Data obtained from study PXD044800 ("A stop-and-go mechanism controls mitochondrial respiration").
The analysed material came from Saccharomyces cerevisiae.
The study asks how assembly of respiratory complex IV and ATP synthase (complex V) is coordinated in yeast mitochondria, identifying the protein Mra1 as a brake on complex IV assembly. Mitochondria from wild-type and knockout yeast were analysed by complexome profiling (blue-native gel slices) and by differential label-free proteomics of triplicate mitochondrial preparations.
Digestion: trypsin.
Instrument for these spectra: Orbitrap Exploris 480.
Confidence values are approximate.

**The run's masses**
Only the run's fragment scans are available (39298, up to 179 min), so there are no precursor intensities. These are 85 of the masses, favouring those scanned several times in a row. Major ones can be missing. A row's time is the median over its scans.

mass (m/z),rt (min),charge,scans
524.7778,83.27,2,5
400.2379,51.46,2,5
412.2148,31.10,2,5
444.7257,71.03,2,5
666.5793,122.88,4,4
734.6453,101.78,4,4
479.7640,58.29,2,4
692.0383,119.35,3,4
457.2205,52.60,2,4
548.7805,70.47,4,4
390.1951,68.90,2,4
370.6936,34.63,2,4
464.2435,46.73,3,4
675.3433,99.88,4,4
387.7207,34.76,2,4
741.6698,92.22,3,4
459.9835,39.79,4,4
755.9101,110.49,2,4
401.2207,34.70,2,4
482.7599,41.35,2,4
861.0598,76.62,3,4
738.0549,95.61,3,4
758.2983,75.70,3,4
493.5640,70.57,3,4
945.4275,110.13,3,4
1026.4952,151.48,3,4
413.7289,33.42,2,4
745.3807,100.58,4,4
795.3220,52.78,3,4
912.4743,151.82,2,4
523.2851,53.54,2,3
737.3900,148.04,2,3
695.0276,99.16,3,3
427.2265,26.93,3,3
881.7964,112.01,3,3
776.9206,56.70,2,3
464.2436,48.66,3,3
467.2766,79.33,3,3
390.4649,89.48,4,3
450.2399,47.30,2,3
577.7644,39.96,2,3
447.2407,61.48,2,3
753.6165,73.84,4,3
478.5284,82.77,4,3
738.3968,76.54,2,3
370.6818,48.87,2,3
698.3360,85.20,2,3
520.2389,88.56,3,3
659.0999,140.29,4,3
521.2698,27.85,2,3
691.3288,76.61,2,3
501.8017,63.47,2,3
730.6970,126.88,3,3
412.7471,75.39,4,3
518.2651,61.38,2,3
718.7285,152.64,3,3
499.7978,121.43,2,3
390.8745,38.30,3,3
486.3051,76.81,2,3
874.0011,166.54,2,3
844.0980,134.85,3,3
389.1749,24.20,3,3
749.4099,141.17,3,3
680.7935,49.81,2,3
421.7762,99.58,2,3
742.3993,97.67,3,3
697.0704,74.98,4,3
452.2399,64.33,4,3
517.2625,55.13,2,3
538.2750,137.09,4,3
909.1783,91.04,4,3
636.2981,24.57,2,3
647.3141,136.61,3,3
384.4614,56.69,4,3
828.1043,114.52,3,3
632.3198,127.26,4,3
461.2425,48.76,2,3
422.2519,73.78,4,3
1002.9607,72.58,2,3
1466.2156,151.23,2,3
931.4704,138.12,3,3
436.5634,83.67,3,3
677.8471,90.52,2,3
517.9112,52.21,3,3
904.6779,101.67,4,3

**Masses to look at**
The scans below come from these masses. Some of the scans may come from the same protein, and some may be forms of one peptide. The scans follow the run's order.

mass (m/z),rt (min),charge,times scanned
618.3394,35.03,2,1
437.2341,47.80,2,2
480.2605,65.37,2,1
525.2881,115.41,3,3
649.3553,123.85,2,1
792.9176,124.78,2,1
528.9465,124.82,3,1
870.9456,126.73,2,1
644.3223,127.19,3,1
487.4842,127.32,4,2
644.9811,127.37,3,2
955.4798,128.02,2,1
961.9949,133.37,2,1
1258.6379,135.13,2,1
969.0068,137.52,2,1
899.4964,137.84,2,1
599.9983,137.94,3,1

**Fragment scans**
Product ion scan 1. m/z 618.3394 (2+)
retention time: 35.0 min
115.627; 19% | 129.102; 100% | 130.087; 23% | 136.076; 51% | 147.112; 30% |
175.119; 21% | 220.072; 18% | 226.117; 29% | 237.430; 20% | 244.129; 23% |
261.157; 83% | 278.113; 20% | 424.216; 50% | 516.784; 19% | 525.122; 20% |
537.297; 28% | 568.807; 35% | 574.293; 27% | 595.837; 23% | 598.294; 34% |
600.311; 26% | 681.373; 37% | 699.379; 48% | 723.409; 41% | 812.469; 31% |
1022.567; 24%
Top candidate: VNNK(cam)SVIYNK
Conf.: 70%
Source protein: Cytochrome c oxidase subunit 1 (COX1, P00401), if the peptide is right
Fragment ions: y1 (147.112), y2 (261.157), y3 (424.216), y4 (537.297), y6 (723.409), y8 (1022.567), y9²⁺ (568.807), b5 (600.311), b6 (699.379), b7 (812.469), y1-H2O (129.102), y1-NH3 (130.087), y2-NH3 (244.129), b6-H2O (681.373), int YN (278.113), imm Y (136.076)

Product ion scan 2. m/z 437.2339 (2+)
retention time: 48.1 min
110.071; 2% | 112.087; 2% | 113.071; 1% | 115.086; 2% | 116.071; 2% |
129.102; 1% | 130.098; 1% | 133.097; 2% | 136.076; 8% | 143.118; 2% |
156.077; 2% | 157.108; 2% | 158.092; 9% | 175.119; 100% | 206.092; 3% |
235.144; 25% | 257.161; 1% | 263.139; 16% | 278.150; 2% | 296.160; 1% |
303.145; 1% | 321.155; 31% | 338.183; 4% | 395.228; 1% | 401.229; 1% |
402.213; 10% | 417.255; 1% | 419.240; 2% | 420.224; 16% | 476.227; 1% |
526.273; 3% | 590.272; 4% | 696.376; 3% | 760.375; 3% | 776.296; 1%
Top candidate: LGINGM(ox)PR
Conf.: 95%
Source protein: Cytochrome c oxidase subunit 1 (COX1, P00401)
Fragment ions: y1 (175.119), y4 (476.227), y5 (590.272), y7 (760.375), y1-H2O (157.108), y1-NH3 (158.092), y5-CH4SO (526.273), y7-CH4SO (696.376), a2 (143.118), imm R-NH3 (112.087)

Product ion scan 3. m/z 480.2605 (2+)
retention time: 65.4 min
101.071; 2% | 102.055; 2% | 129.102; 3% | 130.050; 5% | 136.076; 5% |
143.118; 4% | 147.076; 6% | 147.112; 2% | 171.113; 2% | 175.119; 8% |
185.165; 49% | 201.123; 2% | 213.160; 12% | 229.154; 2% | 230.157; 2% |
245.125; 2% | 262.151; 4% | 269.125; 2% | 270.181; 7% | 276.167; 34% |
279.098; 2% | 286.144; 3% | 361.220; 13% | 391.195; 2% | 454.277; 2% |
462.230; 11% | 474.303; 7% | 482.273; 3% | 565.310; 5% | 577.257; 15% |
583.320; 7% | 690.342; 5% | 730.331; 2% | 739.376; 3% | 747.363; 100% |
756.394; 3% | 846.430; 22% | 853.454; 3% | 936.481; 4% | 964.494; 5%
Top candidate: IVGLDADTR
Conf.: 99%
Source protein: Cytochrome c oxidase subunit 1 (COX1, P00401) (or a close relative)
Fragment ions: y1 (175.119), y2 (276.167), y3 (391.195), y4 (462.230), y5 (577.257), y6 (690.342), y7 (747.363), y8 (846.430), b2 (213.160), b3 (270.181), y7-NH3 (730.331), a2 (185.165), int GL-CO (143.118), int GL (171.113)

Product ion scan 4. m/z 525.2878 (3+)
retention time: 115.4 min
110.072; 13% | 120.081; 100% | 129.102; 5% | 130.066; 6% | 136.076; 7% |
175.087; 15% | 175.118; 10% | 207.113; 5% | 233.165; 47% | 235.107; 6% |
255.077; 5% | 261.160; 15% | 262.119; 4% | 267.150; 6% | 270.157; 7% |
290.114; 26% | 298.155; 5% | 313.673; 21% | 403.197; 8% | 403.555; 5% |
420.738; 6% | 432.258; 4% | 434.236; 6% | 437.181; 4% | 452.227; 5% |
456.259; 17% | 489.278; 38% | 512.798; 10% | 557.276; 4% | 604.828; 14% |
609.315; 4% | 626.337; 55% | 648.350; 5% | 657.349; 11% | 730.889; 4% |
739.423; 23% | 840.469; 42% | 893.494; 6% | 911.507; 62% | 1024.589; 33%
Top candidate: IFSW(ox)LATIHGGSIR
Conf.: 75%
Source protein: Cytochrome c oxidase subunit 1 (COX1, P00401), if the peptide is right
Fragment ions: y1 (175.118), y4 (432.258), y5 (489.278), y6 (626.337), y6²⁺ (313.673), y7 (739.423), y8 (840.469), y8²⁺ (420.738), y9 (911.507), y9²⁺ (456.259), y10 (1024.589), y10²⁺ (512.798), y12²⁺ (657.349), y13²⁺ (730.889), b2 (261.160), y6-NH3 (609.315), y9-H2O (893.494), y11-H2O²⁺ (604.828), y12-H2O²⁺ (648.350), a2 (233.165), int FS-CO (207.113), int FS (235.107), int SW(ox)-CO (262.119), int SW(ox) (290.114), int SW(ox)L (403.197), int FSW(ox) (437.181), imm H (110.072), imm F (120.081)

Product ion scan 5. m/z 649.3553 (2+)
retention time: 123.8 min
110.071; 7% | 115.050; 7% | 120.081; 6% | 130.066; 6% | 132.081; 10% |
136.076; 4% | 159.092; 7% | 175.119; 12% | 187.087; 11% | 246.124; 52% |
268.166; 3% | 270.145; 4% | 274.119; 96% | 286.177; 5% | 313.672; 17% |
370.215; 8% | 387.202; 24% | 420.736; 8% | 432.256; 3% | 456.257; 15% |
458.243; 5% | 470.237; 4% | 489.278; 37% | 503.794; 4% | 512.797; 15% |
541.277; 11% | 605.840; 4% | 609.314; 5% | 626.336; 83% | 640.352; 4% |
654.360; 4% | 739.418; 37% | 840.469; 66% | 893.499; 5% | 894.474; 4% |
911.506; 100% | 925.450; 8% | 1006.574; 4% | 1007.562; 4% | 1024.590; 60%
Top candidate: SWLATIHGGSIR
Conf.: 99%
Source protein: Cytochrome c oxidase subunit 1 (COX1, P00401)
Fragment ions: y1 (175.119), y4 (432.256), y5 (489.278), y6 (626.336), y6²⁺ (313.672), y7 (739.418), y7²⁺ (370.215), y8 (840.469), y8²⁺ (420.736), y9 (911.506), y9²⁺ (456.257), y10 (1024.590), y10²⁺ (512.797), y11²⁺ (605.840), b2 (274.119), b3 (387.202), b4 (458.243), y6-NH3 (609.314), y9-H2O (893.499), y9-NH3 (894.474), y10-H2O (1006.574), y10-NH3 (1007.562), y10-H2O²⁺ (503.794), b5-H2O (541.277), b6-H2O (654.360), a2 (246.124), prec-H2O²⁺ (640.352), int GG (115.050), int LAT-H2O (268.166), int LAT (286.177), imm H (110.071), imm W (159.092)

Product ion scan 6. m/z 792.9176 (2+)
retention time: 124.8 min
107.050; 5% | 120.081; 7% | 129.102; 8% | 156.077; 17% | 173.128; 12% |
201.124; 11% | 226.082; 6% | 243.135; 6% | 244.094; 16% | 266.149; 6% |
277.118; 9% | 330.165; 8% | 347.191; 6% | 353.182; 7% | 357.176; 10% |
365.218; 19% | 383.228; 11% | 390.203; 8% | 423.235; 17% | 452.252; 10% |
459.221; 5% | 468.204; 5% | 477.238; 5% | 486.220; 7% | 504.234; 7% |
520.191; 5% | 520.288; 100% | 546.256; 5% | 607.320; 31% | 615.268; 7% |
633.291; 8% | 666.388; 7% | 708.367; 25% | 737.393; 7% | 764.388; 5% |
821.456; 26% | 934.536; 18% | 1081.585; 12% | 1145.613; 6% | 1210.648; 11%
Top candidate: SSSIEFLLTSPPAVH
Conf.: 99%
Source protein: Cytochrome c oxidase subunit 1 (COX1, P00401)
Fragment ions: y1 (156.077), y4 (423.235), y5 (520.288), y6 (607.320), y7 (708.367), y8 (821.456), y9 (934.536), y11 (1210.648), b5 (504.234), b7 (764.388), b3-H2O (244.094), b4-H2O (357.176), b5-H2O (486.220), b6-H2O (633.291), int SI-CO (173.128), int SI (201.124), int IE (243.135), int PPA (266.149), int EF (277.118), int SIE (330.165), int SPPA (353.182), int PPAV (365.218), int IEF (390.203), int SIEF (477.238), imm F (120.081)

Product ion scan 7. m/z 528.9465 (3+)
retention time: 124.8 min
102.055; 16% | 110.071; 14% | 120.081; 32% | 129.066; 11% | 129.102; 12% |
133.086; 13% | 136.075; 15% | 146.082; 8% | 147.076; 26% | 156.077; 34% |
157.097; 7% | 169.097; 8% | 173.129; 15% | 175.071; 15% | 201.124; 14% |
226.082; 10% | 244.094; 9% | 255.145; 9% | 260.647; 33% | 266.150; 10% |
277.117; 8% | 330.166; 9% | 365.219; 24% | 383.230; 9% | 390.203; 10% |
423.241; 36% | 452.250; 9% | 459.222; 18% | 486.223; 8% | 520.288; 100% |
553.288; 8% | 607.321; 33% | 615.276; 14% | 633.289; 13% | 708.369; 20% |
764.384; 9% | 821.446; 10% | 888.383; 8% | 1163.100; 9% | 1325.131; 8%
Same neutral mass as scan 6, in a different charge state and at about the same time. Shared peaks include scan 6's b7, y1, y5, y6, y7 and y8.
Top candidate: SSSIEFLLTSPPAVH
Conf.: 99%
Source protein: Cytochrome c oxidase subunit 1 (COX1, P00401)
Fragment ions: y1 (156.077), y2 (255.145), y5 (520.288), y5²⁺ (260.647), y6 (607.321), y7 (708.369), y8 (821.446), b2 (175.071), b7 (764.384), b3-H2O (244.094), b5-H2O (486.223), b6-H2O (633.289), a2 (147.076), int PA (169.097), int SI-CO (173.129), int SI (201.124), int PPA (266.150), int EF (277.117), int SIE (330.166), int PPAV (365.219), int IEF (390.203), imm E (102.055), imm H (110.071), imm F (120.081)

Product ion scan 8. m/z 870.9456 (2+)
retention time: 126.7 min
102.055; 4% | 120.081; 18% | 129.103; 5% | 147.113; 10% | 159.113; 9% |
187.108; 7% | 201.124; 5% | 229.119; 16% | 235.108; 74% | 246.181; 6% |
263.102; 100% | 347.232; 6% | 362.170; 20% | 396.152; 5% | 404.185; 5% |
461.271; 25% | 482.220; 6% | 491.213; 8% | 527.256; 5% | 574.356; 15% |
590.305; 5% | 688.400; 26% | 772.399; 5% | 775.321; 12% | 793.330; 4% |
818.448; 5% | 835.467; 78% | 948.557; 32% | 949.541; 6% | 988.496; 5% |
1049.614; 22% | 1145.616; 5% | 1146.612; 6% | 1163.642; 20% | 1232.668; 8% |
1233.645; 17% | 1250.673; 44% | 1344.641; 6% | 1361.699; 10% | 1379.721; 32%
Top candidate: DFVESNTIFNLNTVK
Conf.: 99%
Source protein: Cytochrome c oxidase subunit 1 (COX1, P00401)
Fragment ions: y1 (147.113), y2 (246.181), y3 (347.232), y4 (461.271), y5 (574.356), y6 (688.400), y7 (835.467), y8 (948.557), y10 (1163.642), y11 (1250.673), y12 (1379.721), b2 (263.102), b3 (362.170), b4 (491.213), b7 (793.330), y1-H2O (129.103), y7-NH3 (818.448), y10-NH3 (1146.612), y11-H2O (1232.668), y11-NH3 (1233.645), y12-H2O (1361.699), b7-H2O (775.321), a2 (235.108), int TV (201.124), int VE (229.119), imm E (102.055), imm F (120.081)

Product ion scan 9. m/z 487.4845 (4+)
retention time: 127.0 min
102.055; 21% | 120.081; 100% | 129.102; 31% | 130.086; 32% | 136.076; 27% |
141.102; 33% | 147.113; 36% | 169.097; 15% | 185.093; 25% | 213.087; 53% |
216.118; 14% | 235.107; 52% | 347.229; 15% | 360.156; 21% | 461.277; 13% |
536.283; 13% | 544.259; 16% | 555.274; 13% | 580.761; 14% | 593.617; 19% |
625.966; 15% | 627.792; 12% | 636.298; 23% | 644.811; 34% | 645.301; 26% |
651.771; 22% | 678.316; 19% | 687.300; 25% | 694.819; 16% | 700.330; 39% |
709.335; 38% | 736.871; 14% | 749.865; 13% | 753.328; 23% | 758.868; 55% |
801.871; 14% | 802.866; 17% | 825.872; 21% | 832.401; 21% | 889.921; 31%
Top candidate: APDFVESNTIFNLNTVK + a calcium ion in place of two protons (+37.947 Da) (site open)
Conf.: 40%
Source protein: Cytochrome c oxidase subunit 1 (COX1, P00401), if the peptide is right
Fragment ions: y1 (147.113), y3 (347.229), y4 (461.277), y12²⁺ (709.335), y13²⁺ (758.868), y14²⁺ (832.401), y15²⁺ (889.921), b2 (169.097), y1-H2O (129.102), y1-NH3 (130.086), y12-H2O²⁺ (700.330), y13-H2O²⁺ (749.865), a2 (141.102), int PD-CO (185.093), int PD (213.087), int PDF (360.156), imm F (120.081)

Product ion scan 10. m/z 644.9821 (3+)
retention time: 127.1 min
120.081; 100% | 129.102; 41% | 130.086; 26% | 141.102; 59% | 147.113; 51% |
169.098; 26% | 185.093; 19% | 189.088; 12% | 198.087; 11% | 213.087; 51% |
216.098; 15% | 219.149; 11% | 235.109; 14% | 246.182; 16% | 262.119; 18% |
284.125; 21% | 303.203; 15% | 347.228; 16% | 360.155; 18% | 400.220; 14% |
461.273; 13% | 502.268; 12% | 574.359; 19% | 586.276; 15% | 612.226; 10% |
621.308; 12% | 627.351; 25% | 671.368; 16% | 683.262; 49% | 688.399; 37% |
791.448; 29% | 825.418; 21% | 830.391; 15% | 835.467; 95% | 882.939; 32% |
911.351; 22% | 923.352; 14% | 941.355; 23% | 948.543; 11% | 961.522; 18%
Compared with scan 8, the neutral mass is about 192.05 Da heavier. The peaks in common include scan 8's y1, y2, y3, y4, y5, y6, y7 and y8. Moved by the same mass: scan 8's b4 to 683.262 (b6 here).
Top candidate: APDFVESNTIFNLNTVK + an aluminium ion in place of three protons (+23.958 Da) (site open)
Conf.: 90%
Source protein: Cytochrome c oxidase subunit 1 (COX1, P00401)
Fragment ions: y1 (147.113), y2 (246.182), y3 (347.228), y4 (461.273), y5 (574.359), y6 (688.399), y7 (835.467), y8 (948.543), y14²⁺ (825.418), y15²⁺ (882.939), y16³⁺ (621.308), b2 (169.098), b3 (284.125), b6 (683.262), y1-H2O (129.102), y1-NH3 (130.086), y6-NH3 (671.368), a2 (141.102), int PD-CO (185.093), int NT-H2O (198.087), int PD (213.087), int NT (216.098), int FN (262.119), int PDF (360.155), int PDFVE(al) (612.226), imm F (120.081)

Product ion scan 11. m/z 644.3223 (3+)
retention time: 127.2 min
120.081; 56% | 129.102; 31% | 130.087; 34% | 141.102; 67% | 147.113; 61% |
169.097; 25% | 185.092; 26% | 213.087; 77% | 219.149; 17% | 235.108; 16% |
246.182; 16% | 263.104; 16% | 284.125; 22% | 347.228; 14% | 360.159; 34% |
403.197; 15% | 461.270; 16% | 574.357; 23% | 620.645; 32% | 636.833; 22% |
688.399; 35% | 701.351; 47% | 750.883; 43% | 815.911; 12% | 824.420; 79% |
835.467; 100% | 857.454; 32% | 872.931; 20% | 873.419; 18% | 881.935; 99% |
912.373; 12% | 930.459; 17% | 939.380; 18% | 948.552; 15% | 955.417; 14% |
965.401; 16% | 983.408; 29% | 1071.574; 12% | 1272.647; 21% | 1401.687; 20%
Top candidate: not identified

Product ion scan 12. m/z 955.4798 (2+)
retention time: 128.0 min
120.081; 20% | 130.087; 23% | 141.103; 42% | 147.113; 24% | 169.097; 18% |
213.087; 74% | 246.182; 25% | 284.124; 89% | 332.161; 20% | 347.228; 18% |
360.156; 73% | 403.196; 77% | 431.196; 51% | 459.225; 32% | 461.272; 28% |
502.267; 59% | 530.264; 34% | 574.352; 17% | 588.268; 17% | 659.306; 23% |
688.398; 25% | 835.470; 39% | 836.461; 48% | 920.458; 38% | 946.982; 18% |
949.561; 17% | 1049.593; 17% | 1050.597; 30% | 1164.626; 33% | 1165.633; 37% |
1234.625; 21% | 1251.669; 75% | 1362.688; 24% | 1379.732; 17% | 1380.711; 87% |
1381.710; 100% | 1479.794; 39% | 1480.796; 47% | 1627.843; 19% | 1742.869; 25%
Against scan 10, the neutral mass is about 22.98 Da lighter. Recurring here: that scan's b3, y1, y2, y3, y4, y5, y6 and y7.
Top candidate: APDFVESN(deam)TIFNLNTVK
Conf.: 90%
Source protein: Cytochrome c oxidase subunit 1 (COX1, P00401)
Fragment ions: y1 (147.113), y2 (246.182), y3 (347.228), y4 (461.272), y5 (574.352), y6 (688.398), y7 (835.470), y9 (1049.593), y10 (1164.626), y11 (1251.669), y12 (1380.711), y13 (1479.794), b2 (169.097), b3 (284.124), b4 (431.196), b5 (530.264), b6 (659.306), y1-NH3 (130.087), y11-NH3 (1234.625), y12-H2O (1362.688), a2 (141.103), a4 (403.196), a5 (502.267), prec-NH3²⁺ (946.982), int PD (213.087), int PDF (360.156), int PDFV (459.225), int PDFVE (588.268), imm F (120.081), y10 M+1 (1165.633), y12 M+1 (1381.710), y13 M+1 (1480.796)

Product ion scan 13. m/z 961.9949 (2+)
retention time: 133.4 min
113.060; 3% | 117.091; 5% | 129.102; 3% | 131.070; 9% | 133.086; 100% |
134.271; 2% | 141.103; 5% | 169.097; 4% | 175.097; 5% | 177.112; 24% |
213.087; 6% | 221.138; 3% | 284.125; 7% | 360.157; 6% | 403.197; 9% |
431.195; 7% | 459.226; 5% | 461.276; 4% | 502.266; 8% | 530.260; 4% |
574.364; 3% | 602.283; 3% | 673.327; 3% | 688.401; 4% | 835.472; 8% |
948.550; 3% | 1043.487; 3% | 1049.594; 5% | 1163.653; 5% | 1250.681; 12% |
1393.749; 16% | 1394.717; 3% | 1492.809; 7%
Relative to scan 10, the neutral mass is about 9.95 Da lighter. Recurring here: that scan's b2, b3, y4, y5, y6, y7 and y8. Moved by the same mass: scan 10's b6 to 673.327.
Top candidate: APDFVE(me)SNTIFNLNTVK
Conf.: 90%
Source protein: Cytochrome c oxidase subunit 1 (COX1, P00401)
Fragment ions: y4 (461.276), y5 (574.364), y6 (688.401), y7 (835.472), y8 (948.550), y9 (1049.594), y10 (1163.653), y11 (1250.681), y12 (1393.749), y13 (1492.809), b2 (169.097), b3 (284.125), b4 (431.195), b5 (530.260), b6 (673.327), y1-H2O (129.102), a2 (141.103), a4 (403.197), a5 (502.266), int PDF (360.157), int PDFV (459.226), int PDFVE(me) (602.283)

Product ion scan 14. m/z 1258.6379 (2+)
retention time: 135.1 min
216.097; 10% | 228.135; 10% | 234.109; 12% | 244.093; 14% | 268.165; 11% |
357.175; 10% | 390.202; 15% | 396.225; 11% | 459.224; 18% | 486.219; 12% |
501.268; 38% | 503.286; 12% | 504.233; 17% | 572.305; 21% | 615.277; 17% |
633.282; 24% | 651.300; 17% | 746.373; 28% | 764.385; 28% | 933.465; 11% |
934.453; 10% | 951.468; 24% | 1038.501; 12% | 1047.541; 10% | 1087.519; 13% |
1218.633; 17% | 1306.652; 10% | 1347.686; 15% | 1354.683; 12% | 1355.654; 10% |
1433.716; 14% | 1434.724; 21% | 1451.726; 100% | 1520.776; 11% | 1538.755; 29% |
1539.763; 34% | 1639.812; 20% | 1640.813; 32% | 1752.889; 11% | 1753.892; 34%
Against scan 6, this peptide measures about 931.44 Da heavier. The peaks in common include that scan's b5 and b7. Moved by the same mass: that scan's y1 to 1087.519 (y10 here), y4 to 1354.683 (y13 here), y5 to 1451.726 (y14 here), y6 to 1538.755 (y15 here), y7 to 1639.812 (y16 here).
Top candidate: SSSIEFLLTSPPAVHSFNTPAVQS
Conf.: 90%
Source protein: Cytochrome c oxidase subunit 1 (COX1, P00401)
Fragment ions: y2 (234.109), y5 (501.268), y10 (1087.519), y13 (1354.683), y14 (1451.726), y15 (1538.755), y16 (1639.812), y17 (1752.889), b5 (504.233), b6 (651.300), b7 (764.385), y2-H2O (216.097), y14-H2O (1433.716), b3-H2O (244.093), b4-H2O (357.175), b5-H2O (486.219), b7-H2O (746.373), b10-H2O (1047.541), int VQ (228.135), int PAV (268.165), int IEF (390.202), int PAVQ (396.225), int IEFL (503.286), y14-H2O M+1 (1434.724), y15 M+1 (1539.763), y16 M+1 (1640.813)

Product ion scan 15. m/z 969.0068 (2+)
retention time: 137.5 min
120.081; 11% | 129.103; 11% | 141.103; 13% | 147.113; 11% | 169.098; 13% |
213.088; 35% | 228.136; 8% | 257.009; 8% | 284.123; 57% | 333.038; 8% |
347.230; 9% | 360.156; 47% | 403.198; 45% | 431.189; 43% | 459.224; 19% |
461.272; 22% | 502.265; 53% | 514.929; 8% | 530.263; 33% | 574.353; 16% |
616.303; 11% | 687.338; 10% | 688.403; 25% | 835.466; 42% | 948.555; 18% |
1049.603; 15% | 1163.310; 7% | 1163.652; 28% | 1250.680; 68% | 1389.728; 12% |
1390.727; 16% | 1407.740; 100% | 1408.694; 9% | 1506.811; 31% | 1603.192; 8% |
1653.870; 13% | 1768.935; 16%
Top candidate: unidentified

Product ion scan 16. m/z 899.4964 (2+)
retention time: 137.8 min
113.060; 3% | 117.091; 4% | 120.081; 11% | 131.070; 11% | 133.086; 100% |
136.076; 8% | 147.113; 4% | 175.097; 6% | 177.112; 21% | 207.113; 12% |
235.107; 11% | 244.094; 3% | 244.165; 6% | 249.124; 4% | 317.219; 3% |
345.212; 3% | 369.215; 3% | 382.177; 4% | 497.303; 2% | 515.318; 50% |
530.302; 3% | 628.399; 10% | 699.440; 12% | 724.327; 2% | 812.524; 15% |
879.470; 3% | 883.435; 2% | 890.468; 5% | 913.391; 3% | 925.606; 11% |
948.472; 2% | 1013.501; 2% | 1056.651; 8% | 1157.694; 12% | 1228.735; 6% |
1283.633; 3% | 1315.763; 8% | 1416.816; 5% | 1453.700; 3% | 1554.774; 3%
Top candidate: AYFTSATMIIAIPTGIK
Conf.: 99%
Source protein: Cytochrome c oxidase subunit 1 (COX1, P00401) (or a close relative)
Fragment ions: y1 (147.113), y3 (317.219), y5 (515.318), y6 (628.399), y7 (699.440), y8 (812.524), y9 (925.606), y10 (1056.651), y11 (1157.694), y12 (1228.735), y13 (1315.763), y14 (1416.816), b2 (235.107), b3 (382.177), y5-H2O (497.303), b7-H2O (724.327), a2 (207.113), int FT (249.124), int IPTG (369.215), imm F (120.081), imm Y (136.076)

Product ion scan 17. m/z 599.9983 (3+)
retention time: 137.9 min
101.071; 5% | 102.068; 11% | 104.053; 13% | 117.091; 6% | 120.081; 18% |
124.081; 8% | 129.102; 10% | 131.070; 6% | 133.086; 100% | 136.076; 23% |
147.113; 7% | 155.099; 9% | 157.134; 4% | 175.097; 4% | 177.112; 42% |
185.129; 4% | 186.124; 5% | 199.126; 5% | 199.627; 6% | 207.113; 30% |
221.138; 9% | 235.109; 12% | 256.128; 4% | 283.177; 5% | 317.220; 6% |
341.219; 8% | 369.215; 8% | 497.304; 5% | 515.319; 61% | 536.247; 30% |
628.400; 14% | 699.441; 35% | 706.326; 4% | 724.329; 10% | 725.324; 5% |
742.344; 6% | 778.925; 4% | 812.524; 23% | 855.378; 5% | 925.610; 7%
Same neutral mass as scan 16, in a different charge state and at about the same time. Recurring here: scan 16's b2, y1, y3, y5, y6, y7, y8 and y9.
Top candidate: AYFTSATMIIAIPTGIK
Conf.: 99%
Source protein: Cytochrome c oxidase subunit 1 (COX1, P00401) (or a close relative)
Fragment ions: y1 (147.113), y3 (317.220), y5 (515.319), y6 (628.400), y7 (699.441), y8 (812.524), y9 (925.610), b2 (235.109), b7 (742.344), y1-H2O (129.102), y5-H2O (497.304), y7-H2O²⁺ (341.219), b7-H2O (724.329), b8-H2O (855.378), a2 (207.113), int IA-CO (157.134), int IA (185.129), int PTG (256.128), int IPTG (369.215), imm M (104.053), imm F (120.081), imm Y (136.076)

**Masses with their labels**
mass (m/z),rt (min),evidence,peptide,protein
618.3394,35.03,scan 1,VNNK(cam)SVIYNK (uncertain),"COX1, if the peptide is right"
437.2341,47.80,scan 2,LGINGM(ox)PR,COX1
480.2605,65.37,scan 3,IVGLDADTR,COX1 (or a close relative)
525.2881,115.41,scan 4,IFSW(ox)LATIHGGSIR (uncertain),"COX1, if the peptide is right"
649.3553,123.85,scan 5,SWLATIHGGSIR,COX1
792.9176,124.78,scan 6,SSSIEFLLTSPPAVH,COX1
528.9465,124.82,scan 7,SSSIEFLLTSPPAVH,COX1
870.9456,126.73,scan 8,DFVESNTIFNLNTVK,COX1
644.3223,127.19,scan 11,no label,-
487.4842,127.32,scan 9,"APDFVESNTIFNLNTVK, carrying a calcium ion in place of two protons (+37.947 Da) at an undetermined site (only a guess)","COX1, if the peptide is right"
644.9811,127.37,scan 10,APDFVESNTIFNLNTVK with an aluminium ion in place of three protons (+23.958 Da); the site is not settled,COX1
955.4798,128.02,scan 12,APDFVESN(deam)TIFNLNTVK,COX1
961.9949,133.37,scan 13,APDFVE(me)SNTIFNLNTVK,COX1
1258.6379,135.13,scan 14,SSSIEFLLTSPPAVHSFNTPAVQS,COX1
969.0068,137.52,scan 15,no label,-
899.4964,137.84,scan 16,AYFTSATMIIAIPTGIK,COX1 (or a close relative)
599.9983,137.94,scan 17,AYFTSATMIIAIPTGIK,COX1 (or a close relative)

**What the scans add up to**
- Scans 2, 3, 5, 6, 7, 8, 10, 12, 13, 14, 16 and 17: 8 peptides of Cytochrome c oxidase subunit 1 (COX1, P00401). These scans cover residues 294-319, 322-333, 431-438 and 494-534 of its 534 residues. 2 of the peptides could also come from a close relative. Scans 1, 4 and 9 may belong here too.